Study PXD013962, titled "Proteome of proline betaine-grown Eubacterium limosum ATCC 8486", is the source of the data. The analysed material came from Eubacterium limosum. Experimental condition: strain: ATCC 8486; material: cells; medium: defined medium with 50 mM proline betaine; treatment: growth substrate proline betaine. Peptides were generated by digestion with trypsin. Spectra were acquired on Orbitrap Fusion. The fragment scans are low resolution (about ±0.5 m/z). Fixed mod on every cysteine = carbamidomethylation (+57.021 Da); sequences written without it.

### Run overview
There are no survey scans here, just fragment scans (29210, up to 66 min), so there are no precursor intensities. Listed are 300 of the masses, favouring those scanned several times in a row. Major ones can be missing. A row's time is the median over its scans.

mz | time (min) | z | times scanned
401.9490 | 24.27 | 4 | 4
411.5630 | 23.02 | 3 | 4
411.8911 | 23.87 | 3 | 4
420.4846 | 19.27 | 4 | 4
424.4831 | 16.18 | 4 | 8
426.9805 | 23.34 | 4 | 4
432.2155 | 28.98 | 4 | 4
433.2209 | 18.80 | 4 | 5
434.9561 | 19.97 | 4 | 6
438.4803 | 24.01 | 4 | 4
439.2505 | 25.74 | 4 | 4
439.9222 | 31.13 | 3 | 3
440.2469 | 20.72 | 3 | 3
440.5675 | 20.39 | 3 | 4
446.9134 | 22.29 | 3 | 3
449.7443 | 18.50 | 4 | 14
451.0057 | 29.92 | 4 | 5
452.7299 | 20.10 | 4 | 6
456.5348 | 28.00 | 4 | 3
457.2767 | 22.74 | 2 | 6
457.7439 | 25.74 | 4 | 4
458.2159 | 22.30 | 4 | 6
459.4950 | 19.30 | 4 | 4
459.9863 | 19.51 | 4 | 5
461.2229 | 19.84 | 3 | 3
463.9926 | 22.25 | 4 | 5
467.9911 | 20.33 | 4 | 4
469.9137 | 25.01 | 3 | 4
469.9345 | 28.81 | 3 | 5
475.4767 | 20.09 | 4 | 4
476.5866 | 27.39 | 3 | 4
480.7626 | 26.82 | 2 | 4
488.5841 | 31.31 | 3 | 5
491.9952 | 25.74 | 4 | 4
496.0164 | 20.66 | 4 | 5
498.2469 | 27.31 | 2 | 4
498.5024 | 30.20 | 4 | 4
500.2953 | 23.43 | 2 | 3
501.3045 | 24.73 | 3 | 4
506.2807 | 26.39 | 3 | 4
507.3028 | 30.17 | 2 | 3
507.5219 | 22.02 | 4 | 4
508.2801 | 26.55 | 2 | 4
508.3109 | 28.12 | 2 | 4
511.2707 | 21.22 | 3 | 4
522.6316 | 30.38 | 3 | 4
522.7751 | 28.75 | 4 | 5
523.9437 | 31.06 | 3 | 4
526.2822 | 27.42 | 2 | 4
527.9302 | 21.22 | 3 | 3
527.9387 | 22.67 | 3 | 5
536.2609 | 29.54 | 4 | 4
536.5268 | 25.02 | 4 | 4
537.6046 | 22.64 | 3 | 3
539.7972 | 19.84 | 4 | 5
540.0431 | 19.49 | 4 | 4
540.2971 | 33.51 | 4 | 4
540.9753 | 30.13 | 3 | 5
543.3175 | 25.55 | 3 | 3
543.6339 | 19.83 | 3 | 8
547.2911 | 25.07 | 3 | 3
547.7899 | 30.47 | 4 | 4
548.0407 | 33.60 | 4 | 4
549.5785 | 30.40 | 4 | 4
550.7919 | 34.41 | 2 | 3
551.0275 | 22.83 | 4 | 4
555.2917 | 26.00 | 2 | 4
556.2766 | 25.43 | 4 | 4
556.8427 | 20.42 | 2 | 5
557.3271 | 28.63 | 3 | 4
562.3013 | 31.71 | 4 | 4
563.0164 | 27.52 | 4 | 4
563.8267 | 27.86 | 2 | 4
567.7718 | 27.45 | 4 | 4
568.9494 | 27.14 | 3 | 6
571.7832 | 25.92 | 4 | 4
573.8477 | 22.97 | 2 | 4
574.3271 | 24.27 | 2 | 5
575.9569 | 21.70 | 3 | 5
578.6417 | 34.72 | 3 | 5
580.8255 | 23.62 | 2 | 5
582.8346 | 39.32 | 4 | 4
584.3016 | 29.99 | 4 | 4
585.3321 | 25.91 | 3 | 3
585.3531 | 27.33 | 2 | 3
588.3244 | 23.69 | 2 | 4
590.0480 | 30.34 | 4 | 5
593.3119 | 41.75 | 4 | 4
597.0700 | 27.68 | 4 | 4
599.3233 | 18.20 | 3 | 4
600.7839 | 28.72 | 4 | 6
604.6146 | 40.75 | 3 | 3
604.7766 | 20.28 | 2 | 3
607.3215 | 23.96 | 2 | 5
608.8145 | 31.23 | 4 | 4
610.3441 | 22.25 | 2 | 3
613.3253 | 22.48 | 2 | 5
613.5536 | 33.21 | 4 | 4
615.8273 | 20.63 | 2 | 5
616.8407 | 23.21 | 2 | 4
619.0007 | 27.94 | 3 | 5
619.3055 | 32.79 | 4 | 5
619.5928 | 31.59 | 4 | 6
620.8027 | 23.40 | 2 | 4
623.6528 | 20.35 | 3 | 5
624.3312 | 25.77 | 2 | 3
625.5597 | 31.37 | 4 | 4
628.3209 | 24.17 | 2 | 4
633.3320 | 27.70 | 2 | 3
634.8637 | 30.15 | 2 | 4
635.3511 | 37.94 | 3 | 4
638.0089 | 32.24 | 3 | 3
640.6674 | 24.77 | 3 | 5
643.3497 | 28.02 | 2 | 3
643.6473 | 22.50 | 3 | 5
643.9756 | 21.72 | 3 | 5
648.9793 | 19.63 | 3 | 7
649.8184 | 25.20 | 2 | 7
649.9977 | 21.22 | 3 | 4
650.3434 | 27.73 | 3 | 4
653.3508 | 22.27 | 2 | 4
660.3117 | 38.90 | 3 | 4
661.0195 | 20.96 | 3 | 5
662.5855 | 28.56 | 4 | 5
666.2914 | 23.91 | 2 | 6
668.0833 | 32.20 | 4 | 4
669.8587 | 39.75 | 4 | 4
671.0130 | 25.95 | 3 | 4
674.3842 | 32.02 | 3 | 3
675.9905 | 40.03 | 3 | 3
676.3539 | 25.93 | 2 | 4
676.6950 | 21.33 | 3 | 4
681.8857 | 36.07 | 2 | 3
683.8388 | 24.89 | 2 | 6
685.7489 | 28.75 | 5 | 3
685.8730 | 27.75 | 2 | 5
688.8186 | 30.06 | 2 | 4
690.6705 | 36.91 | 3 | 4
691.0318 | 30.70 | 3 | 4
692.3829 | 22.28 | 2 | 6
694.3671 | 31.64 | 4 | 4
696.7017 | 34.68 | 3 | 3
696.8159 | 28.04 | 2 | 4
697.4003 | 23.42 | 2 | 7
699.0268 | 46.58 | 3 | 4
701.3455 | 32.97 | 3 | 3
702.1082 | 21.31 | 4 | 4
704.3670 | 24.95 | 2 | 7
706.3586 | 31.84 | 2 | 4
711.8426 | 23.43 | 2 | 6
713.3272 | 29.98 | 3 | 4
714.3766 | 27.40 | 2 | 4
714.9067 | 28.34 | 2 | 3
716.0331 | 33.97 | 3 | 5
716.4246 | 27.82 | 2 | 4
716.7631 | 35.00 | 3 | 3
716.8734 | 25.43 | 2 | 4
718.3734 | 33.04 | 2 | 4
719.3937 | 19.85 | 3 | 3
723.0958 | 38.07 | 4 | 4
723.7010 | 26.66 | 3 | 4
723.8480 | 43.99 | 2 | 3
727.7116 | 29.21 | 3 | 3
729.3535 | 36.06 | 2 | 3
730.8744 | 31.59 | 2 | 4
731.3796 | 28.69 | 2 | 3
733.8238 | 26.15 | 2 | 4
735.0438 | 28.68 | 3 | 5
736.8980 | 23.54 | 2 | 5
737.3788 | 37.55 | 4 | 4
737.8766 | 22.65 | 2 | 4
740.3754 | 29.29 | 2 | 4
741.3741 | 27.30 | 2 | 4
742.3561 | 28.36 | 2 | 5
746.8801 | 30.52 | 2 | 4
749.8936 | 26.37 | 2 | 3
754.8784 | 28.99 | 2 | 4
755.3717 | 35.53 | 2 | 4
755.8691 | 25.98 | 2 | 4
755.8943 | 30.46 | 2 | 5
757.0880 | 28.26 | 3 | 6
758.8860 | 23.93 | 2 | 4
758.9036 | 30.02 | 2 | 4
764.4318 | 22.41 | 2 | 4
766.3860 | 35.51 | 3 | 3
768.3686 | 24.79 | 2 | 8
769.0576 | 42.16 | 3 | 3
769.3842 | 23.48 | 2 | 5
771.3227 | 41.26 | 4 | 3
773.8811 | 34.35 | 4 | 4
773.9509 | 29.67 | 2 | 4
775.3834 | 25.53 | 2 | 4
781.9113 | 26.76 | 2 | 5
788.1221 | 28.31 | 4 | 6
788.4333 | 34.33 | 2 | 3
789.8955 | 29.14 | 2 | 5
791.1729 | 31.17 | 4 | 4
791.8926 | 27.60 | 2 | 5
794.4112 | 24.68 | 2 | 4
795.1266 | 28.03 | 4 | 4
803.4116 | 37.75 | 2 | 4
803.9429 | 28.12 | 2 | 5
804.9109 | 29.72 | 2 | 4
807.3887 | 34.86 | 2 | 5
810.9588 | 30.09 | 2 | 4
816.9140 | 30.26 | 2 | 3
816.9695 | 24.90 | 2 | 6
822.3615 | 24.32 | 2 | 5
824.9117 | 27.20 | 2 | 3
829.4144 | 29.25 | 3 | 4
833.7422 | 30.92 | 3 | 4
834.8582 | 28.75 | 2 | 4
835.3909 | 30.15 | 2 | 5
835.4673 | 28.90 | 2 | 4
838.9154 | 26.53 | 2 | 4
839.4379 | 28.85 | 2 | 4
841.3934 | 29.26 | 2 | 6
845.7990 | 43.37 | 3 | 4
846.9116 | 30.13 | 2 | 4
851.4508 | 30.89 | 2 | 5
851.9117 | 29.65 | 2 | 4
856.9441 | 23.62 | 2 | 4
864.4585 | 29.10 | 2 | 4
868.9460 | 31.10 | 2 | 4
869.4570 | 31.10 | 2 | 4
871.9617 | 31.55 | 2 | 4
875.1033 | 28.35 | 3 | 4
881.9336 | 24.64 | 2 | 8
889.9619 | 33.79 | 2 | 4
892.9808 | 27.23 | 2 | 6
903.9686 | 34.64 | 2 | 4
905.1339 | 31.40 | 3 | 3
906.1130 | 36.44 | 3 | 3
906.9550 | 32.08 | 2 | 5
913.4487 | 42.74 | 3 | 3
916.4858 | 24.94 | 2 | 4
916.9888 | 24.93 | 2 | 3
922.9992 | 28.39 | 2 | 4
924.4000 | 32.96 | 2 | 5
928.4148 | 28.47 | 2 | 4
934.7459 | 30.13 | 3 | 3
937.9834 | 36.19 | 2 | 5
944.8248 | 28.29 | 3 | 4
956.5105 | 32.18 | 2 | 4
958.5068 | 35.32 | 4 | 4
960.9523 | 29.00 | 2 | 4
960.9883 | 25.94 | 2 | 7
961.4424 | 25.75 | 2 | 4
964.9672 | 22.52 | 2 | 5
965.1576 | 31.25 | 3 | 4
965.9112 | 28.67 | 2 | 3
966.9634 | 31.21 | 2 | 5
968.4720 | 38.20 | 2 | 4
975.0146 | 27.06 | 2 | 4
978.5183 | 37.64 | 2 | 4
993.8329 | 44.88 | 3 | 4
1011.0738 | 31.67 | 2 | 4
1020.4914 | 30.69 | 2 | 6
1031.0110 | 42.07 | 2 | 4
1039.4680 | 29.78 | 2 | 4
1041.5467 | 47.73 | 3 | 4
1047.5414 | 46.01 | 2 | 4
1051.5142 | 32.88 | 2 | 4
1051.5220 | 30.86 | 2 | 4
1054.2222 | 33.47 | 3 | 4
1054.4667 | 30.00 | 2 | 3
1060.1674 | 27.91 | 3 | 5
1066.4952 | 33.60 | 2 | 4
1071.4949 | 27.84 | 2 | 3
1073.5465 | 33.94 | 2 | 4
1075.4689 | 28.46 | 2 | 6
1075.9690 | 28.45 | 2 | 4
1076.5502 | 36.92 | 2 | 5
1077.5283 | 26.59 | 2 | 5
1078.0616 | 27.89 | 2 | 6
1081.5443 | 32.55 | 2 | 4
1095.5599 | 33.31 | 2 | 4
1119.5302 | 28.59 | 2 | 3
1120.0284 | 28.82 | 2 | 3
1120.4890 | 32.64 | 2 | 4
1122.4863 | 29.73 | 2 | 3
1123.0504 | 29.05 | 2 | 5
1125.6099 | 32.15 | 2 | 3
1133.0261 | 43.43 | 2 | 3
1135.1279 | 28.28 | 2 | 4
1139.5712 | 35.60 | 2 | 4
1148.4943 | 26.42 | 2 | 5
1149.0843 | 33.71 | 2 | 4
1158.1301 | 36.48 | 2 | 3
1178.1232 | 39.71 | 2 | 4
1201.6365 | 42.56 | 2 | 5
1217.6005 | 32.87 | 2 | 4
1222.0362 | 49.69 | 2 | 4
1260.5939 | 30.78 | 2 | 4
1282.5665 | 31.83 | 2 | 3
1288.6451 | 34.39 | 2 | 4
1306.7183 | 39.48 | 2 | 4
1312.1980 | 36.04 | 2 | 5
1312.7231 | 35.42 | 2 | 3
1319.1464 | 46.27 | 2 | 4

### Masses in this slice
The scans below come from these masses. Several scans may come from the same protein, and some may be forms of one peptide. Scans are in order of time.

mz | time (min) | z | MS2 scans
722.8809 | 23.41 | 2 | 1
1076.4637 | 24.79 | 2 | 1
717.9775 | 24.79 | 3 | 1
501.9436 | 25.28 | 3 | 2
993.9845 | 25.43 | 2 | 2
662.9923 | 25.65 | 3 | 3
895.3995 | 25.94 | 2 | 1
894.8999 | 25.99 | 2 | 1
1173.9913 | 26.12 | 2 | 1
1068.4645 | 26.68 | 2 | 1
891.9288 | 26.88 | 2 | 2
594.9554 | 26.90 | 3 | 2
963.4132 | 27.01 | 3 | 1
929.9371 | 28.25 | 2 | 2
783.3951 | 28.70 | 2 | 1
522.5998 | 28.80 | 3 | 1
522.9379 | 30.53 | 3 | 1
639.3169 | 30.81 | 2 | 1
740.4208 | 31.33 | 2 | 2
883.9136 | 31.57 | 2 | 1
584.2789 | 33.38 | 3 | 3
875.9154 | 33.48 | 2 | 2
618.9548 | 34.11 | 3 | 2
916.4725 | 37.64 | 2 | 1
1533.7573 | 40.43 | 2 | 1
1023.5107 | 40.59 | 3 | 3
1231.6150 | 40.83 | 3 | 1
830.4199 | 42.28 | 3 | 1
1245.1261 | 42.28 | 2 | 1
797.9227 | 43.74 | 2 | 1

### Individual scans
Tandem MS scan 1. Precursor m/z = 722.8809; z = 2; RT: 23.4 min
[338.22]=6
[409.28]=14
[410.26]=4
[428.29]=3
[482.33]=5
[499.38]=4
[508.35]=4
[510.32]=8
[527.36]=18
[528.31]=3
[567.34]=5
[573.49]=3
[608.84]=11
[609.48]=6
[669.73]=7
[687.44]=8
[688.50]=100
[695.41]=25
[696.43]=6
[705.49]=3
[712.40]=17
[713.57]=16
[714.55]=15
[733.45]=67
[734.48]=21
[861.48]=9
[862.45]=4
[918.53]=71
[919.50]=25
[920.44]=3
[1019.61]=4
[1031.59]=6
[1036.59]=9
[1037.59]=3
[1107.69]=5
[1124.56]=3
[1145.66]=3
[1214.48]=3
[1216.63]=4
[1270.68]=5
Ranking:
1. VEANIGQPQVAYR 99%
Source protein: Elongation factor G (fusA, A0AAC9QT44)
Ions assigned: 338.22 (y2+) | 409.28 (y3+) | 508.35 (y4+) | 733.45 (y6+) | 861.48 (y7+) | 918.53 (y8+) | 1031.59 (y9+) | 1145.66 (y10+) | 573.49 (y10++) | 1216.63 (y11+) | 608.84 (y11++) | 527.36 (b5+) | 712.40 (b7+) | 1036.59 (b10+) | 1107.69 (b11+) | 1270.68 (b12+) | 510.32 (b5-NH3+) | 567.34 (b6-NH3+) | 695.41 (b7-NH3+) | 1019.61 (b10-NH3+) | 499.38 (a5+) | 410.26 (y3+ isotope) | 528.31 (b5+ isotope) | 696.43 (b7-NH3+ isotope) | 734.48 (y6+ isotope) | 862.45 (y7+ isotope) | 1037.59 (b10+ isotope)

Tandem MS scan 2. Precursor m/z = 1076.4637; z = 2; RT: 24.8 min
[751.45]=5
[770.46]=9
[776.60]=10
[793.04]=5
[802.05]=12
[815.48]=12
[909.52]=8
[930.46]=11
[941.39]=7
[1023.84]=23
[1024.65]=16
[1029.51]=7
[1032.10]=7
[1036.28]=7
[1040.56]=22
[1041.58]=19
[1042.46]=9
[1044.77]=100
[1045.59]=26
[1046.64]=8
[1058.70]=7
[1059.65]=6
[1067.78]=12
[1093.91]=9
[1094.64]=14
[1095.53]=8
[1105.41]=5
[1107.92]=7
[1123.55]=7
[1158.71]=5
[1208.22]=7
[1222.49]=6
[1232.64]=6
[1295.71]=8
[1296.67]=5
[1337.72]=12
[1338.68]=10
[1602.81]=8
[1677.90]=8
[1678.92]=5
Ranking:
1. ATVYDGSYHEVDSSEM(ox)AFK 90%
Source protein: Elongation factor G (fusA, A0AAC9QT44)
Ions assigned: 815.48 (y7+) | 930.46 (y8+) | 1029.51 (y9+) | 1158.71 (y10+) | 1295.71 (y11+) | 1602.81 (y14+) | 802.05 (y14++) | 1123.55 (b10+) | 1337.72 (b12+) | 793.04 (y14-H2O++) | 1032.10 (y18-H2O++) | 1067.78 (parent-H2O++) | 1296.67 (y11+ isotope) | 1338.68 (b12+ isotope)

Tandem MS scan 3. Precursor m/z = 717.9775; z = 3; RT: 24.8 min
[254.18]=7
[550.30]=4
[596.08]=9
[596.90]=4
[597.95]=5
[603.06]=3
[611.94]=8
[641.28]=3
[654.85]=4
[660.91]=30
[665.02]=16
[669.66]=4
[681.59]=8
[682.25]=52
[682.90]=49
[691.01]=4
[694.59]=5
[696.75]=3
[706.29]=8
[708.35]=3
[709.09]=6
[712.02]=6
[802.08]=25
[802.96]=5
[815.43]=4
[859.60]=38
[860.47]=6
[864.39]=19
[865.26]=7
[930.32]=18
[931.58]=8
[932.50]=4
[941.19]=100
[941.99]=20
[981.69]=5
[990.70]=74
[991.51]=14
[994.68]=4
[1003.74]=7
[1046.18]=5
Same neutral mass as scan 2, in a different charge state and at about the same time. The peaks in common include scan 2's y7+, y8+ and y14++.
Ranking:
1. ATVYDGSYHEVDSSEM(ox)AFK 99%
Source protein: Elongation factor G (fusA, A0AAC9QT44)
Ions assigned: 641.28 (y5+) | 815.43 (y7+) | 930.32 (y8+) | 802.08 (y14++) | 859.60 (y15++) | 941.19 (y16++) | 990.70 (y17++) | 550.30 (b5+) | 611.94 (b11++) | 1003.74 (b18++) | 254.18 (b3-H2O+)

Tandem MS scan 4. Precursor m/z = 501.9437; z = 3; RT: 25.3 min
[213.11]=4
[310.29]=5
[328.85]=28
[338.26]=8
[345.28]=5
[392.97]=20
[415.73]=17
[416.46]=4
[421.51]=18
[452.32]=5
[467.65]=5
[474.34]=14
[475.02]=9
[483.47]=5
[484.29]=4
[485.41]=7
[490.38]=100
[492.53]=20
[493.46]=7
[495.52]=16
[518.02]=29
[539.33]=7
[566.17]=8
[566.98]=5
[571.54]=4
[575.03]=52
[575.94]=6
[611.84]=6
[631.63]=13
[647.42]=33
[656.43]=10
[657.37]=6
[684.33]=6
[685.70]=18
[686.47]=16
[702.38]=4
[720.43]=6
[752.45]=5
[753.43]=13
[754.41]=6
Ranking:
1. ELINSYKPDVIGR 99%
Source protein: SAM-dependent methyltransferase (B2M23_19530, A0AAC9QXQ7)
Ions assigned: 345.28 (y3+) | 656.43 (y6+) | 328.85 (y6++) | 392.97 (y7++) | 474.34 (y8++) | 518.02 (y9++) | 575.03 (y10++) | 631.63 (y11++) | 421.51 (y11+++) | 720.43 (b6+) | 338.26 (b3-H2O+) | 452.32 (b4-H2O+) | 539.33 (b5-H2O+) | 702.38 (b6-H2O+)

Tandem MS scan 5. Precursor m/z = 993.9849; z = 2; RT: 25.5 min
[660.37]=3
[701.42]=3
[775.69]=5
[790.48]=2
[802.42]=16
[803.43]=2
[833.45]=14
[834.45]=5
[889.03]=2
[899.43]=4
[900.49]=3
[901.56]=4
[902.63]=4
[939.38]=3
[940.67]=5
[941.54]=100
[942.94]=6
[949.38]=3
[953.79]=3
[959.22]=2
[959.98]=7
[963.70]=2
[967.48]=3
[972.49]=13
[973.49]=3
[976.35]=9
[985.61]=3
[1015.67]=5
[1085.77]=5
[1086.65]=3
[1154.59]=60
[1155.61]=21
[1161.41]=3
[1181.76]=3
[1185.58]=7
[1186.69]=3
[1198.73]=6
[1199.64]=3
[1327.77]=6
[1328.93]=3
Ranking:
1. KGTCNVELIAVTCGSSYK 90%
Source protein: Elongation factor G (fusA, A0AAC9QT44)
Ions assigned: 701.42 (y6+) | 802.42 (y7+) | 901.56 (y8+) | 972.49 (y9+) | 1085.77 (y10+) | 1198.73 (y11+) | 1327.77 (y12+) | 660.37 (b6+) | 1015.67 (b9+) | 1086.65 (b10+) | 1181.76 (y11-NH3+) | 803.43 (y7+ isotope) | 973.49 (y9+ isotope) | 1199.64 (y11+ isotope) | 1328.93 (y12+ isotope)

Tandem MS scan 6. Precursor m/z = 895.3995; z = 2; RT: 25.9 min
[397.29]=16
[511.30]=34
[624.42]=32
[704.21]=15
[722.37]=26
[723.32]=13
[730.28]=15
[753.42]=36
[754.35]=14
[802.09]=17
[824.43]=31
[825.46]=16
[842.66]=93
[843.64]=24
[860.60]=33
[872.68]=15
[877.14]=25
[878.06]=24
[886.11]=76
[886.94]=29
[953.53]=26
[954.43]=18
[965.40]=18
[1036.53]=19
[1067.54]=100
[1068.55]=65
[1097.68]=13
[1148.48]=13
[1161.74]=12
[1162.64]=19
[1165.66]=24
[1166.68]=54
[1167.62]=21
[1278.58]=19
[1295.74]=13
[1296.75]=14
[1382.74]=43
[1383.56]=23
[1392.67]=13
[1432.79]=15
Ranking:
1. ADGYSEVNEAELNSYK picked at isotope +1 99%
Source protein: SAM-dependent methyltransferase (B2M23_19530, A0AAC9QXQ7)
Ions assigned: 397.29 (y3+) | 511.30 (y4+) | 624.42 (y5+) | 753.42 (y6+) | 824.43 (y7+) | 953.53 (y8+) | 1067.54 (y9+) | 1166.68 (y10+) | 1295.74 (y11+) | 1382.74 (y12+) | 802.09 (y14++) | 722.37 (b7+) | 965.40 (b9+) | 1036.53 (b10+) | 1165.66 (b11+) | 1278.58 (b12+) | 1392.67 (b13+) | 704.21 (b7-H2O+) | 1148.48 (b11-NH3+) | 886.11 (parent-H2O++) | 723.32 (b7+ isotope) | 754.35 (y6+ isotope) | 825.46 (y7+ isotope) | 954.43 (y8+ isotope) | 1068.55 (y9+ isotope) | 1167.62 (y10+ isotope) | 1383.56 (y12+ isotope)

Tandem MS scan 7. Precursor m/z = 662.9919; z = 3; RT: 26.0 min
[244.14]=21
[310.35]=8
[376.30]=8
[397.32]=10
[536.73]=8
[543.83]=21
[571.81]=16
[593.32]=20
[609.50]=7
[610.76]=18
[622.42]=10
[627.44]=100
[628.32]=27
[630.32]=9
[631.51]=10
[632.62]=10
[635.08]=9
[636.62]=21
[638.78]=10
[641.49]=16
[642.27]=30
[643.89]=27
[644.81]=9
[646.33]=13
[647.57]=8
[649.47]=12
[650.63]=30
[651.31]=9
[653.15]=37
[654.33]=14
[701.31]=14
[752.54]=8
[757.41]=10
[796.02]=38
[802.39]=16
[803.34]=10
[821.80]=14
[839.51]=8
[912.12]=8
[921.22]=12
Ranking:
1. KGTCNVELIAVTCGSSYK 90%
Source protein: Elongation factor G (fusA, A0AAC9QT44)
Ions assigned: 310.35 (y2+) | 397.32 (y3+) | 701.31 (y6+) | 802.39 (y7+) | 593.32 (b11++) | 643.89 (b12++) | 752.54 (b14++) | 796.02 (b15++) | 839.51 (b16++) | 642.27 (b6-H2O+) | 635.08 (b12-H2O++) | 912.12 (b17-H2O++) | 921.22 (b17++ or y17-H2O++) | 803.34 (y7+ isotope)

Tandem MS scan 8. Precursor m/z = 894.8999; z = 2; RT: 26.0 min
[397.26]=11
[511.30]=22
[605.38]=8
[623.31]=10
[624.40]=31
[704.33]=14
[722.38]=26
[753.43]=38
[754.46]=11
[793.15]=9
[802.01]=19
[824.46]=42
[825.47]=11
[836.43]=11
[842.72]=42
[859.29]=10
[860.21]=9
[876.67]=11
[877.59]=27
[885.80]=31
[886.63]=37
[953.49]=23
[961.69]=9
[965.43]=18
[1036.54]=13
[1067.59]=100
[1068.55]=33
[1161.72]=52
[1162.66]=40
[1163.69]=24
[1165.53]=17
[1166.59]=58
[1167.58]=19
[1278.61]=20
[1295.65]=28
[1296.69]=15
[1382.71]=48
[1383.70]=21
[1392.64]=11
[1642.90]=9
Ranking:
1. ADGYSEVNEAELNSYK 99%
Source protein: SAM-dependent methyltransferase (B2M23_19530, A0AAC9QXQ7)
Ions assigned: 397.26 (y3+) | 511.30 (y4+) | 624.40 (y5+) | 753.43 (y6+) | 824.46 (y7+) | 953.49 (y8+) | 1067.59 (y9+) | 1166.59 (y10+) | 1295.65 (y11+) | 1382.71 (y12+) | 802.01 (y14++) | 859.29 (y15++) | 623.31 (b6+) | 722.38 (b7+) | 836.43 (b8+) | 965.43 (b9+) | 1036.54 (b10+) | 1165.53 (b11+) | 1278.61 (b12+) | 1392.64 (b13+) | 793.15 (y14-H2O++) | 605.38 (b6-H2O+) | 704.33 (b7-H2O+) | 885.80 (parent-H2O++) | 754.46 (y6+ isotope) | 825.47 (y7+ isotope) | 1068.55 (y9+ isotope) | 1167.58 (y10+ isotope) | 1296.69 (y11+ isotope) | 1383.70 (y12+ isotope)

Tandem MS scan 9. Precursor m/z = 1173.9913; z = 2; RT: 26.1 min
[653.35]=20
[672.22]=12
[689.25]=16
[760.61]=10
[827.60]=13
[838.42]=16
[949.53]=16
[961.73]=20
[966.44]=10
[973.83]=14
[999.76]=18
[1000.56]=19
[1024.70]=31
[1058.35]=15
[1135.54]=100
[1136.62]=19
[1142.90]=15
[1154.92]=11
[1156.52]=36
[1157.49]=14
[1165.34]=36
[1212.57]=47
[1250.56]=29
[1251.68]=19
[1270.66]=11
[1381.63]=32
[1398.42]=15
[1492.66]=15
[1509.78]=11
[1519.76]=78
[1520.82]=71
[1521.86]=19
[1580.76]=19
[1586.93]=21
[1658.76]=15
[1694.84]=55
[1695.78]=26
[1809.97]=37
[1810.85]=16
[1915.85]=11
Ranking:
1. IGETHDGGAQMDWMEQEQER 99%
Source protein: Elongation factor G (fusA, A0AAC9QT44)
Ions assigned: 689.25 (y5+) | 949.53 (y7+) | 1135.54 (y8+) | 1250.56 (y9+) | 1381.63 (y10+) | 1509.78 (y11+) | 1580.76 (y12+) | 1694.84 (y14+) | 1809.97 (y15+) | 973.83 (y16++) | 1024.70 (y17++) | 653.35 (b6+) | 838.42 (b9+) | 966.44 (b10+) | 1212.57 (b12+) | 1658.76 (b15+) | 1915.85 (b17+) | 1492.66 (y11-NH3+) | 1165.34 (parent-H2O++) | 1136.62 (y8+ isotope) | 1251.68 (y9+ isotope) | 1695.78 (y14+ isotope) | 1810.85 (y15+ isotope)

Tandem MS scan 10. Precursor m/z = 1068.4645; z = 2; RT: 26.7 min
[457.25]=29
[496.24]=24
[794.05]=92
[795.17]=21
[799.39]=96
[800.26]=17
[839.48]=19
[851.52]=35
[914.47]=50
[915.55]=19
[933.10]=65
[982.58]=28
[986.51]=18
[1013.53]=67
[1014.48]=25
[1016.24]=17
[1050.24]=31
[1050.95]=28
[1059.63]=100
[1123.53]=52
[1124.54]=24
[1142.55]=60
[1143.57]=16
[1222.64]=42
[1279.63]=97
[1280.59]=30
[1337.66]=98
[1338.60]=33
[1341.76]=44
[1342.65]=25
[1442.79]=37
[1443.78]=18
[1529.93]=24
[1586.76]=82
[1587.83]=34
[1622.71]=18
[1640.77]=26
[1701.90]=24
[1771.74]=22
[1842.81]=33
Against scan 3, the neutral mass is about 16.00 Da lighter. Shifted by that mass, divided by the ion's charge: that scan's y7+ to 799.39, y8+ to 914.47, y14++ to 794.05, y15++ to 851.52, y16++ to 933.10.
Ranking:
1. ATVYDGSYHEVDSSEMAFK 99%
Source protein: Elongation factor G (fusA, A0AAC9QT44)
Ions assigned: 496.24 (y4+) | 799.39 (y7+) | 914.47 (y8+) | 1013.53 (y9+) | 1142.55 (y10+) | 1279.63 (y11+) | 1442.79 (y12+) | 1586.76 (y14+) | 794.05 (y14++) | 1701.90 (y15+) | 851.52 (y15++) | 933.10 (y16++) | 982.58 (y17++) | 1123.53 (b10+) | 1222.64 (b11+) | 1337.66 (b12+) | 1640.77 (b15+) | 1771.74 (b16+) | 1842.81 (b17+) | 839.48 (b8-H2O+) | 1622.71 (b15-H2O+) | 986.51 (b18-H2O++) | 1059.63 (parent-H2O++) | 800.26 (y7+ isotope) | 915.55 (y8+ isotope) | 1014.48 (y9+ isotope) | 1143.57 (y10+ isotope) | 1280.59 (y11+ isotope) | 1338.60 (b12+ isotope) | 1443.78 (y12+ isotope) | 1587.83 (y14+ isotope)

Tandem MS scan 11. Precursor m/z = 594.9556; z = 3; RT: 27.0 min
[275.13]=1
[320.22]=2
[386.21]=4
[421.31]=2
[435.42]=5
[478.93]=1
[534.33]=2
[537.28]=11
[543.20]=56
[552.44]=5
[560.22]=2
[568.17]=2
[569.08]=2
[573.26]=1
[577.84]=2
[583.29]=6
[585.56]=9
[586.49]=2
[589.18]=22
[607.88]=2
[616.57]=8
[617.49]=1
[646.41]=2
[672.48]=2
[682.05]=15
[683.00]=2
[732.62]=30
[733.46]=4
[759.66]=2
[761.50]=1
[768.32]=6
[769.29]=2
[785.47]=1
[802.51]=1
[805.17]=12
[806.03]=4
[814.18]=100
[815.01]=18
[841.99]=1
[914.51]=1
Ranking:
1. GVYTMQFSHYEPVPK 99%
Source protein: Elongation factor G (fusA, A0AAC9QT44)
Ions assigned: 435.42 (y7++) | 616.57 (y10++) | 682.05 (y11++) | 814.18 (y13++) | 543.20 (y13+++) | 320.22 (b3+) | 421.31 (b4+) | 672.48 (b11++) | 805.17 (y13-H2O++) | 537.28 (y13-H2O+++) | 732.62 (y6+ or y12++) | 589.18 (parent-H2O+++)

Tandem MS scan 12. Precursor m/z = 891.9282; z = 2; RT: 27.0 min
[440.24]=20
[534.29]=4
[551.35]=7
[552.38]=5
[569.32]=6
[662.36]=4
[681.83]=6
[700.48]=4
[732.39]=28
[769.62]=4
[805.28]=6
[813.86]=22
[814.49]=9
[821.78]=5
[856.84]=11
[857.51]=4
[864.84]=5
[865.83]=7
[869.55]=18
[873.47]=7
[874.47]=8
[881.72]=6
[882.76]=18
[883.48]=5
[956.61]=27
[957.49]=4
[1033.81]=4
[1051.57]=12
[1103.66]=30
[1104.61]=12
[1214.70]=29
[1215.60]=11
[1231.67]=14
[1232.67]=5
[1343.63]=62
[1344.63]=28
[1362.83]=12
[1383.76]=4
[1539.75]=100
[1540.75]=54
Ranking:
1. GVYTMQFSHYEPVPK 99%
Source protein: Elongation factor G (fusA, A0AAC9QT44)
Ions assigned: 440.24 (y4+) | 569.32 (y5+) | 732.39 (y6+) | 869.55 (y7+) | 956.61 (y8+) | 1103.66 (y9+) | 1231.67 (y10+) | 1362.83 (y11+) | 681.83 (y11++) | 813.86 (y13++) | 1051.57 (b9+) | 1343.63 (b11+) | 1539.75 (b13+) | 551.35 (y5-H2O+) | 534.29 (b5-H2O+) | 662.36 (b6-H2O+) | 1214.70 (b10+ or y10-NH3+) | 957.49 (y8+ isotope) | 1104.61 (y9+ isotope) | 1232.67 (y10+ isotope) | 1344.63 (b11+ isotope) | 1540.75 (b13+ isotope)

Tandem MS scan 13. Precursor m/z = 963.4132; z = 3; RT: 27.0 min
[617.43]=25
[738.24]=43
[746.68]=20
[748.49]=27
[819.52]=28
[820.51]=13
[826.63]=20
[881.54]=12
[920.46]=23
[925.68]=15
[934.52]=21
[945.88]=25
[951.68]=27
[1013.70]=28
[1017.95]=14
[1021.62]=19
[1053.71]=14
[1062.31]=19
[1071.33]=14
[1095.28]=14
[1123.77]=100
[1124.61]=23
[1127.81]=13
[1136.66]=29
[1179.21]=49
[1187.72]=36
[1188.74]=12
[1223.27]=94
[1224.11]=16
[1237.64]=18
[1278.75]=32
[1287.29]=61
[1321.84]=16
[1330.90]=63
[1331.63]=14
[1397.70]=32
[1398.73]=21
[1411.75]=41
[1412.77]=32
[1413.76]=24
Ranking:
1. NNSQAQGYNDHYVCTDTTAMEEIAR 99%
Source protein: SAM-dependent methyltransferase (B2M23_19530, A0AAC9QXQ7)
Ions assigned: 617.43 (y5+) | 748.49 (y6+) | 819.52 (y7+) | 920.46 (y8+) | 1021.62 (y9+) | 1136.66 (y10+) | 1237.64 (y11+) | 1397.70 (y12+) | 1013.70 (y17++) | 1095.28 (y18++) | 1123.77 (y19++) | 1187.72 (y20++) | 1223.27 (y21++) | 1287.29 (y22++) | 1330.90 (y23++) | 746.68 (b13++) | 826.63 (b14++) | 934.52 (b16++) | 1071.33 (b19++) | 925.68 (b16-H2O++ or y24+++) | 1321.84 (y23-H2O++ or b23++) | 820.51 (y7+ isotope) | 1398.73 (y12+ isotope)

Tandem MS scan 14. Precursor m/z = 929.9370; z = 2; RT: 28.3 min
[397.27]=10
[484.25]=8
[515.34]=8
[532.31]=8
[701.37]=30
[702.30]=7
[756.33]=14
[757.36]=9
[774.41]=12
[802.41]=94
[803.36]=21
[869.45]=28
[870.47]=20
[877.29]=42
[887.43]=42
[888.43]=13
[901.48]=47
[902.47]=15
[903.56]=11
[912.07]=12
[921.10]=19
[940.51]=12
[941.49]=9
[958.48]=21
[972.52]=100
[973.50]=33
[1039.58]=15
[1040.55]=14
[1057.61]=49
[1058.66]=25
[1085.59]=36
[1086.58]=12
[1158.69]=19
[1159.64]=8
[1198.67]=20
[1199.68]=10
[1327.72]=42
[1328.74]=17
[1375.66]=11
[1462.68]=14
Relative to scan 7, the neutral mass is about 128.09 Da lighter. Shared peaks include scan 7's y3+, y6+ and y7+.
Ranking:
1. GTCNVELIAVTCGSSYK 99%
Source protein: Elongation factor G (fusA, A0AAC9QT44)
Ions assigned: 397.27 (y3+) | 484.25 (y4+) | 701.37 (y6+) | 802.41 (y7+) | 901.48 (y8+) | 972.52 (y9+) | 1085.59 (y10+) | 1198.67 (y11+) | 1327.72 (y12+) | 532.31 (b5+) | 774.41 (b7+) | 887.43 (b8+) | 958.48 (b9+) | 1057.61 (b10+) | 1158.69 (b11+) | 1375.66 (b13+) | 1462.68 (b14+) | 515.34 (b5-NH3+) | 756.33 (b7-H2O+) | 869.45 (b8-H2O+) | 940.51 (b9-H2O+) | 1039.58 (b10-H2O+) | 921.10 (parent-H2O++) | 702.30 (y6+ isotope) | 803.36 (y7+ isotope) | 888.43 (b8+ isotope) | 902.47 (y8+ isotope) | 973.50 (y9+ isotope) | 1058.66 (b10+ isotope) | 1086.58 (y10+ isotope) | 1159.64 (b11+ isotope) | 1199.68 (y11+ isotope) | 1328.74 (y12+ isotope)

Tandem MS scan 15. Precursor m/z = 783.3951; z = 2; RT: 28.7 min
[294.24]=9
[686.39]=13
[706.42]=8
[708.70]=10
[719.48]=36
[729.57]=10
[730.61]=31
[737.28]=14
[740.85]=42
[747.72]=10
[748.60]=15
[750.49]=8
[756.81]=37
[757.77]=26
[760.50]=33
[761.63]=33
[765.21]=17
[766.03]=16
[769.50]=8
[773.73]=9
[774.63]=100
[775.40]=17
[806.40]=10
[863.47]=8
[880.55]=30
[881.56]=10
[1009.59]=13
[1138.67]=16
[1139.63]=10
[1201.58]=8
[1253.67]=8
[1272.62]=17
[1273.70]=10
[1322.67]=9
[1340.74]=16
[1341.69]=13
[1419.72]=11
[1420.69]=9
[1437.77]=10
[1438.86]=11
Ranking:
1. KPSDEEPFSALAFK 99%
Source protein: Elongation factor G (fusA, A0AAC9QT44)
Ions assigned: 294.24 (y2+) | 880.55 (y8+) | 1009.59 (y9+) | 1138.67 (y10+) | 1253.67 (y11+) | 1340.74 (y12+) | 1437.77 (y13+) | 719.48 (y13++) | 686.39 (b6+) | 1201.58 (b11+) | 1272.62 (b12+) | 1419.72 (b13+) | 863.47 (y8-NH3+) | 1322.67 (y12-H2O+) | 774.63 (parent-H2O++) | 881.56 (y8+ isotope) | 1139.63 (y10+ isotope) | 1273.70 (b12+ isotope) | 1341.69 (y12+ isotope) | 1438.86 (y13+ isotope)

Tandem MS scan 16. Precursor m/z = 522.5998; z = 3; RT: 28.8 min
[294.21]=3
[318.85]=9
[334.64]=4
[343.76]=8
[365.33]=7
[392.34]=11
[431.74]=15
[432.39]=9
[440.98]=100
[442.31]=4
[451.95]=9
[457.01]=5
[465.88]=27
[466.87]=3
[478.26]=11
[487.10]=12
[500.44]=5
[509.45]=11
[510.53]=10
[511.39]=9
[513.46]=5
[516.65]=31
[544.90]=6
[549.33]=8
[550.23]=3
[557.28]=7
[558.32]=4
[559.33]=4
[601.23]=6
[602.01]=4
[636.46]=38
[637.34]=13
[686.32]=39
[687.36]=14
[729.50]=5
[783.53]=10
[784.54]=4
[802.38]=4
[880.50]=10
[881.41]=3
Same neutral mass as scan 15, at another charge and at about the same time. Recurring here: that scan's b6+, y2+ and y8+.
Ranking:
1. KPSDEEPFSALAFK 99%
Source protein: Elongation factor G (fusA, A0AAC9QT44)
Ions assigned: 294.21 (y2+) | 365.33 (y3+) | 478.26 (y4+) | 549.33 (y5+) | 636.46 (y6+) | 318.85 (y6++) | 783.53 (y7+) | 880.50 (y8+) | 440.98 (y8++) | 557.28 (b5+) | 686.32 (b6+) | 343.76 (b6++) | 465.88 (b8++) | 509.45 (b9++) | 544.90 (b10++) | 601.23 (b11++) | 431.74 (y8-H2O++) | 392.34 (b7++ or y7++) | 516.65 (parent-H2O+++) | 550.23 (y5+ isotope) | 637.34 (y6+ isotope) | 687.36 (b6+ isotope) | 784.54 (y7+ isotope) | 881.41 (y8+ isotope)

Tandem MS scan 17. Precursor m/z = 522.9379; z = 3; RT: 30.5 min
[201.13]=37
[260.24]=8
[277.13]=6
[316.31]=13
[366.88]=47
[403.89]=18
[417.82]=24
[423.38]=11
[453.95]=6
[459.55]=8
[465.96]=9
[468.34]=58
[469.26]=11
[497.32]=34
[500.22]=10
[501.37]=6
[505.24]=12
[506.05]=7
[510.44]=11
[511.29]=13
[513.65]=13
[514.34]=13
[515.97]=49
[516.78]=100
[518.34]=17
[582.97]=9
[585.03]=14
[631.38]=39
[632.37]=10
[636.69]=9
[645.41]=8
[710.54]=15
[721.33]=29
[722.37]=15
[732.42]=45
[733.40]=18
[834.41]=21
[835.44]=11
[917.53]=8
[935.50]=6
Ranking:
1. YLEGEEITIEEIK picked at isotope +1 99%
Source protein: Elongation factor G (fusA, A0AAC9QT44)
Ions assigned: 260.24 (y2+) | 518.34 (y4+) | 631.38 (y5+) | 316.31 (y5++) | 732.42 (y6+) | 366.88 (y6++) | 423.38 (y7++) | 645.41 (y11++) | 277.13 (b2+) | 721.33 (b6+) | 834.41 (b7+) | 417.82 (b7++) | 935.50 (b8+) | 468.34 (b8++) | 710.54 (b12++) | 500.22 (y4-H2O+) | 917.53 (b8-H2O+) | 515.97 (b9-H2O++) | 516.78 (parent-H2O+++) | 632.37 (y5+ isotope) | 722.37 (b6+ isotope) | 733.40 (y6+ isotope) | 835.44 (b7+ isotope)

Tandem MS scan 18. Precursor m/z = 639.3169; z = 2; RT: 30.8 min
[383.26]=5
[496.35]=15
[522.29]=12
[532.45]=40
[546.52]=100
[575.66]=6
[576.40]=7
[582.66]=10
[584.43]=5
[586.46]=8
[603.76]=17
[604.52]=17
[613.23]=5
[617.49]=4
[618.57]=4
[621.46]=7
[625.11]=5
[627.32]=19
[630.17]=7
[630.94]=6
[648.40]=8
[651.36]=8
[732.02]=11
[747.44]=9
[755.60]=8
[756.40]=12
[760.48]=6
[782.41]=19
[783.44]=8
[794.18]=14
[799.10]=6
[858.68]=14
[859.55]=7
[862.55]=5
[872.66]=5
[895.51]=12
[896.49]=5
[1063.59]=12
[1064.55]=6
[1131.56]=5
Ranking:
1. ADPVIMEPMFK 99%
Source protein: Elongation factor G (fusA, A0AAC9QT44)
Ions assigned: 522.29 (y4+) | 651.36 (y5+) | 782.41 (y6+) | 895.51 (y7+) | 546.52 (y9++) | 603.76 (y10++) | 383.26 (b4+) | 496.35 (b5+) | 627.32 (b6+) | 756.40 (b7+) | 1131.56 (b10+) | 783.44 (y6+ isotope) | 896.49 (y7+ isotope)

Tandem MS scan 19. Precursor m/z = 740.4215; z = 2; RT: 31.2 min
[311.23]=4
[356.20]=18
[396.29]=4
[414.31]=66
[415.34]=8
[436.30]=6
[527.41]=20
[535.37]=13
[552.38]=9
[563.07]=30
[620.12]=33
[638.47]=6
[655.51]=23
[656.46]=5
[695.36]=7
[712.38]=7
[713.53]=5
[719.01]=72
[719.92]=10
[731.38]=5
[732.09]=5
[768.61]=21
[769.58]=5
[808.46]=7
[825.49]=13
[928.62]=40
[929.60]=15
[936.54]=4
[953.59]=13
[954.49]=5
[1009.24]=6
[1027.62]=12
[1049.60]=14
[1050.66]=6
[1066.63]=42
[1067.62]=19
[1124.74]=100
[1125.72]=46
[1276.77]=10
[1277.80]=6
Ranking:
1. LGANPVCIQLPIGK 99%
Source protein: Elongation factor G (fusA, A0AAC9QT44)
Ions assigned: 414.31 (y4+) | 527.41 (y5+) | 655.51 (y6+) | 768.61 (y7+) | 928.62 (y8+) | 1027.62 (y9+) | 1124.74 (y10+) | 563.07 (y10++) | 620.12 (y11++) | 356.20 (b4+) | 552.38 (b6+) | 712.38 (b7+) | 825.49 (b8+) | 953.59 (b9+) | 1066.63 (b10+) | 1276.77 (b12+) | 396.29 (y4-H2O+) | 638.47 (y6-NH3+) | 436.30 (b5-NH3+) | 535.37 (b6-NH3+) | 695.36 (b7-NH3+) | 808.46 (b8-NH3+) | 936.54 (b9-NH3+) | 1049.60 (b10-NH3+) | 731.38 (parent-H2O++) | 415.34 (y4+ isotope) | 656.46 (y6+ isotope) | 769.58 (y7+ isotope) | 929.60 (y8+ isotope) | 954.49 (b9+ isotope) | 1050.66 (b10-NH3+ isotope) | 1067.62 (b10+ isotope) | 1125.72 (y10+ isotope) | 1277.80 (b12+ isotope)

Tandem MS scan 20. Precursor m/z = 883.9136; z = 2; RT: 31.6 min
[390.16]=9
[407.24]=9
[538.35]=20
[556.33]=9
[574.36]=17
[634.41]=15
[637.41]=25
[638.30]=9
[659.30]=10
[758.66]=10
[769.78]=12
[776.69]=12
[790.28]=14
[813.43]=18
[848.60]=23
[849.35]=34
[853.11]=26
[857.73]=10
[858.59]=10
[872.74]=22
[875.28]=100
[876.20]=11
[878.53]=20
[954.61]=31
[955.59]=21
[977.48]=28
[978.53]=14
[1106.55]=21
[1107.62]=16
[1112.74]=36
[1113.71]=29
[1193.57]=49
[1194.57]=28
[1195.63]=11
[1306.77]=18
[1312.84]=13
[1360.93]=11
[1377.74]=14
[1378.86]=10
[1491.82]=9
Ranking:
1. M(ox)LEALSEVDENLMEK 99%
Source protein: Elongation factor G (fusA, A0AAC9QT44)
Ions assigned: 407.24 (y3+) | 634.41 (y5+) | 878.53 (y7+) | 977.48 (y8+) | 1106.55 (y9+) | 1193.57 (y10+) | 1306.77 (y11+) | 1377.74 (y12+) | 390.16 (b3+) | 574.36 (b5+) | 790.28 (b7+) | 1491.82 (b13+) | 556.33 (b5-H2O+) | 875.28 (parent-H2O++) | 978.53 (y8+ isotope) | 1107.62 (y9+ isotope) | 1194.57 (y10+ isotope) | 1378.86 (y12+ isotope)

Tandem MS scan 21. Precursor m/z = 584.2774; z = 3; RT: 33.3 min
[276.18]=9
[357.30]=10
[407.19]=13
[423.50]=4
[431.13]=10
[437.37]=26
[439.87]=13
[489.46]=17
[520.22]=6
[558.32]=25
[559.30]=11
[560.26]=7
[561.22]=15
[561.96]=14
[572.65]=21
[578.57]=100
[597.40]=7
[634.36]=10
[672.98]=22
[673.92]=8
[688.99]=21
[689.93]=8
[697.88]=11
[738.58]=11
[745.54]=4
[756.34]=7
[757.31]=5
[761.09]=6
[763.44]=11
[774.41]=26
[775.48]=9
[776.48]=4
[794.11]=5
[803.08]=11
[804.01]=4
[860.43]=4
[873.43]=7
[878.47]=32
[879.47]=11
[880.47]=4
Compared with scan 20, this peptide measures about 16.00 Da lighter. Recurring here: that scan's y3+, y5+ and y7+. Shifted by that mass: that scan's b5+ to 558.32, b7+ to 774.41.
Ranking:
1. MLEALSEVDENLMEK 99%
Source protein: Elongation factor G (fusA, A0AAC9QT44)
Ions assigned: 276.18 (y2+) | 407.19 (y3+) | 520.22 (y4+) | 634.36 (y5+) | 763.44 (y6+) | 878.47 (y7+) | 439.87 (y7++) | 489.46 (y8++) | 597.40 (y10++) | 558.32 (b5+) | 774.41 (b7+) | 873.43 (b8+) | 437.37 (b8++) | 672.98 (b12++) | 738.58 (b13++) | 803.08 (b14++) | 860.43 (y7-H2O+) | 756.34 (b7-H2O+) | 578.57 (parent-H2O+++) | 775.48 (b7+ isotope) | 879.47 (y7+ isotope)

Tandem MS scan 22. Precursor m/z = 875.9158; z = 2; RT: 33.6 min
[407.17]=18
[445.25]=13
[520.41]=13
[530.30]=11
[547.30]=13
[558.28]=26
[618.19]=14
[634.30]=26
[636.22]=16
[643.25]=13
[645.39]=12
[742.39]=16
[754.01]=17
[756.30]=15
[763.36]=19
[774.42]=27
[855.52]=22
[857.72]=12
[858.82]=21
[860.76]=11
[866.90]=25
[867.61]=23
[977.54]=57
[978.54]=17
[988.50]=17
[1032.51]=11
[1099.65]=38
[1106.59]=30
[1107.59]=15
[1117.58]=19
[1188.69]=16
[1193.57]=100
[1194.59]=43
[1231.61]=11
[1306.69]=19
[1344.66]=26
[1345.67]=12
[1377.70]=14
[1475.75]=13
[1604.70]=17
The same neutral mass as scan 21, in a different charge state and at about the same time. The peaks in common include scan 21's b5+, b7+, y3+, y4+, y5+ and y6+.
Ranking:
1. MLEALSEVDENLMEK 99%
Source protein: Elongation factor G (fusA, A0AAC9QT44)
Ions assigned: 407.17 (y3+) | 520.41 (y4+) | 634.30 (y5+) | 763.36 (y6+) | 977.54 (y8+) | 1106.59 (y9+) | 1193.57 (y10+) | 1306.69 (y11+) | 1377.70 (y12+) | 754.01 (y13++) | 445.25 (b4+) | 558.28 (b5+) | 645.39 (b6+) | 774.42 (b7+) | 988.50 (b9+) | 1117.58 (b10+) | 1231.61 (b11+) | 1344.66 (b12+) | 1475.75 (b13+) | 1604.70 (b14+) | 756.30 (b7-H2O+) | 855.52 (b8-H2O+) | 1099.65 (b10-H2O+) | 530.30 (a5+) | 866.90 (parent-H2O++) | 978.54 (y8+ isotope) | 1107.59 (y9+ isotope) | 1194.59 (y10+ isotope) | 1345.67 (b12+ isotope)

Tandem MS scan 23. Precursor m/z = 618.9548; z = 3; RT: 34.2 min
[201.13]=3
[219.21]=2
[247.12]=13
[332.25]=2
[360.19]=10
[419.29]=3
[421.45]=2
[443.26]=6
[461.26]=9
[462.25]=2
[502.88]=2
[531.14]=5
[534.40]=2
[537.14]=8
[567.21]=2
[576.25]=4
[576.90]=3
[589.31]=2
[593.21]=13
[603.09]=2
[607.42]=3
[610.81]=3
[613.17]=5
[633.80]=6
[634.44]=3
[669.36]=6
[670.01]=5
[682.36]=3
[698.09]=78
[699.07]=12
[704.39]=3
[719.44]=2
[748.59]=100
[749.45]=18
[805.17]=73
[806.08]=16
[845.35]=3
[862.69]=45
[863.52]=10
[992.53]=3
Ranking:
1. MDITGADFYHAVDMIR 99%
Source protein: Elongation factor G (fusA, A0AAC9QT44)
Ions assigned: 419.29 (y3+) | 534.40 (y4+) | 633.80 (y10++) | 669.36 (y11++) | 698.09 (y12++) | 748.59 (y13++) | 805.17 (y14++) | 862.69 (y15++) | 247.12 (b2+) | 360.19 (b3+) | 461.26 (b4+) | 589.31 (b6+) | 443.26 (b4-H2O+) | 219.21 (a2+) | 332.25 (a3+) | 462.25 (b4+ isotope)

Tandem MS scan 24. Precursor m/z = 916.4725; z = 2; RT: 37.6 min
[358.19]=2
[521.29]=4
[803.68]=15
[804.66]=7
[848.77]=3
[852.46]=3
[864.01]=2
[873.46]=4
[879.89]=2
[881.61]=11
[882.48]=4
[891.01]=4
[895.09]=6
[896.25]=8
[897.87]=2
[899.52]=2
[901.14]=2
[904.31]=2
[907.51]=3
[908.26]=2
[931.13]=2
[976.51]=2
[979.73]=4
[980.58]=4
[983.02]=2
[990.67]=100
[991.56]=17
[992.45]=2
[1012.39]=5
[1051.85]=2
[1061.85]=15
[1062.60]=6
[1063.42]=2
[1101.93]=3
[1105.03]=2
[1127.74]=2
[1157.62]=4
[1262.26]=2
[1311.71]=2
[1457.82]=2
Ranking:
1. ALGFNTTFQALFYPNK 90%
Source protein: Uncharacterized protein (B2M23_06675, A0AAC9QT78)
Ions assigned: 358.19 (y3+) | 521.29 (y4+) | 1127.74 (y9+) | 1457.82 (b13-NH3+) | 907.51 (parent-H2O++)

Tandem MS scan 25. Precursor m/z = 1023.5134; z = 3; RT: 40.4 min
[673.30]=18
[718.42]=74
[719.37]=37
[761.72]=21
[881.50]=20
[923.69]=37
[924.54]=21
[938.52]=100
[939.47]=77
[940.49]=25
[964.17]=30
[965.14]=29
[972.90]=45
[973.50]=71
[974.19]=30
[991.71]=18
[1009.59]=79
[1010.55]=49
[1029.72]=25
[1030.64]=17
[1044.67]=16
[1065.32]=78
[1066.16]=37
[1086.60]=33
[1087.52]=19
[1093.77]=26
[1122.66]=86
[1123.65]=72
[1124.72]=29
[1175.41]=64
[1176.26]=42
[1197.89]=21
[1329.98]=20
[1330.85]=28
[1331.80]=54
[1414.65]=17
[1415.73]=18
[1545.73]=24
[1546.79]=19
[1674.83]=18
Ranking:
1. EYIGPIDQGIQEAMQN(deam)GVLAGYPVIDFK picked at isotope +2 70%
2. EYIGPIDQGIQEAMQ(deam)NGVLAGYPVIDFK picked at isotope +2 15%
3. none of these 15%
Source protein: Elongation factor G (fusA, A0AAC9QT44)
Ions assigned for the leading candidate: 718.42 (y6+) | 881.50 (y7+) | 938.52 (y8+) | 1009.59 (y9+) | 1122.66 (y10+) | 761.72 (y14++) | 1197.89 (y22++) | 673.30 (b6+) | 973.50 (b9+) | 1086.60 (b10+) | 1414.65 (b13+) | 1545.73 (b14+) | 923.69 (b17++) | 972.90 (b18++) | 1029.72 (b19++) | 1065.32 (b20++) | 1093.77 (b21++) | 1175.41 (b22++) | 1329.98 (b25++) | 964.17 (b18-H2O++) | 719.37 (y6+ isotope) | 939.47 (y8+ isotope) | 1010.55 (y9+ isotope) | 1087.52 (b10+ isotope) | 1123.65 (y10+ isotope) | 1415.73 (b13+ isotope) | 1546.79 (b14+ isotope)

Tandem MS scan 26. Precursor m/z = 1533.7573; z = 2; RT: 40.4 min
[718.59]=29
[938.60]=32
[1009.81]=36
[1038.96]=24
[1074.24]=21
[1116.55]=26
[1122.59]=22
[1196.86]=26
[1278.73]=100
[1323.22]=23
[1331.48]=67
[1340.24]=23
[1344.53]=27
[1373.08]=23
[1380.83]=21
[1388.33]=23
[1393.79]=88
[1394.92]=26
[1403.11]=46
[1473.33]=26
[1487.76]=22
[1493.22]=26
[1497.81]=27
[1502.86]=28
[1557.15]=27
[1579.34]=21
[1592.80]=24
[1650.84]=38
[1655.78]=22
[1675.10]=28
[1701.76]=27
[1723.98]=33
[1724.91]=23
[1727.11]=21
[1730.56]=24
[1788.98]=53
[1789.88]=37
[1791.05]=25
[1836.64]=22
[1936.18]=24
Ranking:
1. EYIGPIDQGIQEAMQN(deam)GVLAGYPVIDFK 90%
Source protein: Elongation factor G (fusA, A0AAC9QT44)
Ions assigned: 718.59 (y6+) | 938.60 (y8+) | 1009.81 (y9+) | 1122.59 (y10+) | 1278.73 (y12+) | 1393.79 (y13+) | 1723.98 (y16+) | 1331.48 (y25++) | 1788.98 (b16+) | 1196.86 (b11-H2O+) | 1655.78 (b15-H2O+) | 1394.92 (y13+ isotope) | 1724.91 (y16+ isotope) | 1789.88 (b16+ isotope)

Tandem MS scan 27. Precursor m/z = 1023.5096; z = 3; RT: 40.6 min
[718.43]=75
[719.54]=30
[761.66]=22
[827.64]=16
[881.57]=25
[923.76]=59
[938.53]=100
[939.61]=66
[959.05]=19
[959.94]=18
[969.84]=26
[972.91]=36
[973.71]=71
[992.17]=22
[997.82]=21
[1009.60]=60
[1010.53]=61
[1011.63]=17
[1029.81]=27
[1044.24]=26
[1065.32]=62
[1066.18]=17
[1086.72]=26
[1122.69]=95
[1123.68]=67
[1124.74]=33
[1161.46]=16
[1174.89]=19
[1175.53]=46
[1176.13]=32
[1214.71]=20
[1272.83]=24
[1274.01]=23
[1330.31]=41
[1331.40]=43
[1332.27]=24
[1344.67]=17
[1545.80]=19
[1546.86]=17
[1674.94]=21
Ranking:
1. EYIGPIDQGIQEAMQN(deam)GVLAGYPVIDFK picked at isotope +2 75%
2. EYIGPIDQGIQEAMQ(deam)NGVLAGYPVIDFK picked at isotope +2 10%
3. none of these 15%
Source protein: Elongation factor G (fusA, A0AAC9QT44)
Ions assigned for the leading candidate: 718.43 (y6+) | 881.57 (y7+) | 938.53 (y8+) | 1009.60 (y9+) | 1122.69 (y10+) | 761.66 (y14++) | 1331.40 (y25++) | 1086.72 (b10+) | 1214.71 (b11+) | 1545.80 (b14+) | 923.76 (b17++) | 972.91 (b18++) | 1029.81 (b19++) | 1065.32 (b20++) | 1175.53 (b22++) | 719.54 (y6+ isotope) | 939.61 (y8+ isotope) | 1123.68 (y10+ isotope) | 1546.86 (b14+ isotope)

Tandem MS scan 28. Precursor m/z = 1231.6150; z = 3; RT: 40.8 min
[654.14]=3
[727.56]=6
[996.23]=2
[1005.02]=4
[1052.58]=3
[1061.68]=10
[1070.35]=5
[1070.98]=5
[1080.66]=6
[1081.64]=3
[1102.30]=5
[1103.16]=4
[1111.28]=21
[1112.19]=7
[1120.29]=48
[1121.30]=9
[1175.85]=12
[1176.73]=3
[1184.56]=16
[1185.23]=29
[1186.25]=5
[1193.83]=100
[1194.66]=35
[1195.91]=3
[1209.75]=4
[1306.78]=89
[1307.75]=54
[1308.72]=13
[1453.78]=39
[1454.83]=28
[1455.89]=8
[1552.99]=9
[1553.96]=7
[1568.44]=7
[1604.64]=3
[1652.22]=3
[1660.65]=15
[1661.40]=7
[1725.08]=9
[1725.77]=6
Ranking:
1. DTTTGDTLSDPDHPIILESMVFPEPVIDVAIEPK picked at isotope +1 90%
Source protein: Elongation factor G (fusA, A0AAC9QT44)
Ions assigned: 1080.66 (y10+) | 1209.75 (y11+) | 1306.78 (y12+) | 654.14 (y12++) | 1453.78 (y13+) | 1552.99 (y14+) | 1005.02 (b19++) | 1193.83 (b22++) | 1568.44 (b29++) | 1660.65 (b31++) | 1725.08 (b32++) | 996.23 (b19-H2O++) | 1061.68 (b20-H2O++) | 1184.56 (b22-H2O++) | 1111.28 (b21-H2O++ or y20-H2O++) | 1120.29 (y20++ or b21++) | 1081.64 (y10+ isotope) | 1307.75 (y12+ isotope) | 1454.83 (y13+ isotope) | 1553.96 (y14+ isotope)

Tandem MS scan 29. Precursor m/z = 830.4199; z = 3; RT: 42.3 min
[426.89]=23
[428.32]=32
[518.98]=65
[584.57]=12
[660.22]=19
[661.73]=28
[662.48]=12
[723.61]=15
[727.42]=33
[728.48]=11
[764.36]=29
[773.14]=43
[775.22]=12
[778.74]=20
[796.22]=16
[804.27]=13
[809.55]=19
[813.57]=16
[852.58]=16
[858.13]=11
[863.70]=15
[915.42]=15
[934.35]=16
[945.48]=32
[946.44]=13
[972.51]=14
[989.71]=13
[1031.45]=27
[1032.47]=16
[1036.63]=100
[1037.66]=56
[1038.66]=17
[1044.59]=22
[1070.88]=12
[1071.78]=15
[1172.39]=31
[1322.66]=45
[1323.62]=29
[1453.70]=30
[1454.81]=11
Ranking:
1. GVQMMLDAVVDYMPSPLDVPAIK 90%
Source protein: Elongation factor G (fusA, A0AAC9QT44)
Ions assigned: 428.32 (y4+) | 852.58 (y8+) | 426.89 (y8++) | 1036.63 (y10+) | 518.98 (y10++) | 584.57 (y11++) | 723.61 (y13++) | 773.14 (y14++) | 858.13 (y16++) | 660.22 (b6+) | 945.48 (b9+) | 1044.59 (b10+) | 1322.66 (b12+) | 661.73 (b12++) | 1453.70 (b13+) | 727.42 (b13++) | 1031.45 (b19++) | 1172.39 (b22++) | 813.57 (y15-H2O++) | 915.42 (y17++ or b17-H2O++) | 946.44 (b9+ isotope) | 1323.62 (b12+ isotope) | 1454.81 (b13+ isotope)

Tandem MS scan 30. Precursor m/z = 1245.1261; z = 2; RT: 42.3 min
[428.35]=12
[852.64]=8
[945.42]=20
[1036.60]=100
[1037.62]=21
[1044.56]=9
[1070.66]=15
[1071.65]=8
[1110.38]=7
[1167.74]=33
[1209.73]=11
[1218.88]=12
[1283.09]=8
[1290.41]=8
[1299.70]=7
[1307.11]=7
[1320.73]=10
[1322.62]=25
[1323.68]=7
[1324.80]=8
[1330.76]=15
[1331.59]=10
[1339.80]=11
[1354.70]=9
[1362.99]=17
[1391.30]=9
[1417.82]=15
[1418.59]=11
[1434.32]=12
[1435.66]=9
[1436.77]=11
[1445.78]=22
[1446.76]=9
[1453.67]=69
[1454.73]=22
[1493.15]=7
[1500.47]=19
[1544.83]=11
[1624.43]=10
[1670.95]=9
The same neutral mass as scan 29, in a different charge state and at about the same time. Recurring here: scan 29's b9+, b10+, b12+, b13+, y4+, y8+ and y10+.
Ranking:
1. GVQMMLDAVVDYMPSPLDVPAIK 90%
Source protein: Elongation factor G (fusA, A0AAC9QT44)
Ions assigned: 428.35 (y4+) | 852.64 (y8+) | 1036.60 (y10+) | 1167.74 (y11+) | 1330.76 (y12+) | 1445.78 (y13+) | 1544.83 (y14+) | 945.42 (b9+) | 1044.56 (b10+) | 1322.62 (b12+) | 1453.67 (b13+) | 1435.66 (b13-H2O+) | 1037.62 (y10+ isotope) | 1323.68 (b12+ isotope) | 1331.59 (y12+ isotope) | 1446.76 (y13+ isotope) | 1454.73 (b13+ isotope)

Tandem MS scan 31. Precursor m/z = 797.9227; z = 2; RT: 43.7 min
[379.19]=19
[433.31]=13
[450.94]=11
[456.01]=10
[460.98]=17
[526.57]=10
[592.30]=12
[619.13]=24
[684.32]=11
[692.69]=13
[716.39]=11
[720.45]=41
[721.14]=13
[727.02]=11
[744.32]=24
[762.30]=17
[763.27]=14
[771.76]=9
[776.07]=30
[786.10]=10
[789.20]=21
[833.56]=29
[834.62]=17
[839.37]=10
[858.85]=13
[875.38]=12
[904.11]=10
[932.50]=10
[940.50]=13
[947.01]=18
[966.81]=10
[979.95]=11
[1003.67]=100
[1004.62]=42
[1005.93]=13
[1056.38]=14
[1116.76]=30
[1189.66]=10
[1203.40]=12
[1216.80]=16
Ranking:
1. ESDFIGIIDLLTMK 90%
Source protein: Elongation factor G (fusA, A0AAC9QT44)
Ions assigned: 379.19 (y3+) | 720.45 (y6+) | 833.56 (y7+) | 1003.67 (y9+) | 1116.76 (y10+) | 592.30 (b5+) | 762.30 (b7+) | 875.38 (b8+) | 1216.80 (b11+) | 789.20 (parent-H2O++) | 834.62 (y7+ isotope) | 1004.62 (y9+ isotope)

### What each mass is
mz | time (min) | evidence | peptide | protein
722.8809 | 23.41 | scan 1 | VEANIGQPQVAYR | fusA
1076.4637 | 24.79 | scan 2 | ATVYDGSYHEVDSSEM(ox)AFK | fusA
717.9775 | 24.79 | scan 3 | ATVYDGSYHEVDSSEM(ox)AFK | fusA
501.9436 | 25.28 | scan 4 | ELINSYKPDVIGR | SAM-dependent methyltransferase (A0AAC9QXQ7)
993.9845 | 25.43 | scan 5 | KGTCNVELIAVTCGSSYK | fusA
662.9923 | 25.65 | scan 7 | KGTCNVELIAVTCGSSYK | fusA
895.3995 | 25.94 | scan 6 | ADGYSEVNEAELNSYK picked at isotope +1 | SAM-dependent methyltransferase (A0AAC9QXQ7)
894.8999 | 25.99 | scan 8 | ADGYSEVNEAELNSYK | SAM-dependent methyltransferase (A0AAC9QXQ7)
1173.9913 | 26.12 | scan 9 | IGETHDGGAQMDWMEQEQER | fusA
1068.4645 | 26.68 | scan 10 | ATVYDGSYHEVDSSEMAFK | fusA
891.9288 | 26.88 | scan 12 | GVYTMQFSHYEPVPK | fusA
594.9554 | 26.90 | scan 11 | GVYTMQFSHYEPVPK | fusA
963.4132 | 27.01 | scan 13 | NNSQAQGYNDHYVCTDTTAMEEIAR | SAM-dependent methyltransferase (A0AAC9QXQ7)
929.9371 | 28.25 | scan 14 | GTCNVELIAVTCGSSYK | fusA
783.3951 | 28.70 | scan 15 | KPSDEEPFSALAFK | fusA
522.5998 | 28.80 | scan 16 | KPSDEEPFSALAFK | fusA
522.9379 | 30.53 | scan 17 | YLEGEEITIEEIK picked at isotope +1 | fusA
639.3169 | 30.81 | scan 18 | ADPVIMEPMFK | fusA
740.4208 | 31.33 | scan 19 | LGANPVCIQLPIGK | fusA
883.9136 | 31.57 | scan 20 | M(ox)LEALSEVDENLMEK | fusA
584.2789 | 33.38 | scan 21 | MLEALSEVDENLMEK | fusA
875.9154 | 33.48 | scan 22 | MLEALSEVDENLMEK | fusA
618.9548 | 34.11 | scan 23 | MDITGADFYHAVDMIR | fusA
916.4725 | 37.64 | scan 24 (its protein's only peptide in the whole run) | ALGFNTTFQALFYPNK | Uncharacterized protein (A0AAC9QT78) (rests on one peptide)
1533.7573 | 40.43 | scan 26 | EYIGPIDQGIQEAMQN(deam)GVLAGYPVIDFK | fusA
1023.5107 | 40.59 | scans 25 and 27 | EYIGPIDQGIQEAMQN(deam)GVLAGYPVIDFK picked at isotope +2 (uncertain) | fusA
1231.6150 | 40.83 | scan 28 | DTTTGDTLSDPDHPIILESMVFPEPVIDVAIEPK picked at isotope +1 | fusA
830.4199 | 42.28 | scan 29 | GVQMMLDAVVDYMPSPLDVPAIK | fusA
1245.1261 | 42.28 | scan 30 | GVQMMLDAVVDYMPSPLDVPAIK | fusA
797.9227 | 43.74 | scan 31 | ESDFIGIIDLLTMK | fusA

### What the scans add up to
- Scans 1, 2, 3, 5, 7, 9, 10, 11, 12, 14, 15, 16, 17, 18, 19, 20, 21, 22, 23, 25, 26, 27, 28, 29, 30 and 31: 16 peptides of Elongation factor G (fusA, A0AAC9QT44). These scans cover residues 40-59, 137-152, 155-182, 214-241, 246-263, 266-288, 301-314, 381-414, 470-482, 535-581, 595-605 and 665-679 of its 691 residues.
- Scans 4, 6, 8 and 13: 3 peptides of SAM-dependent methyltransferase (B2M23_19530, A0AAC9QXQ7). These scans cover residues 16-31, 37-49 and 172-196 of its 252 residues.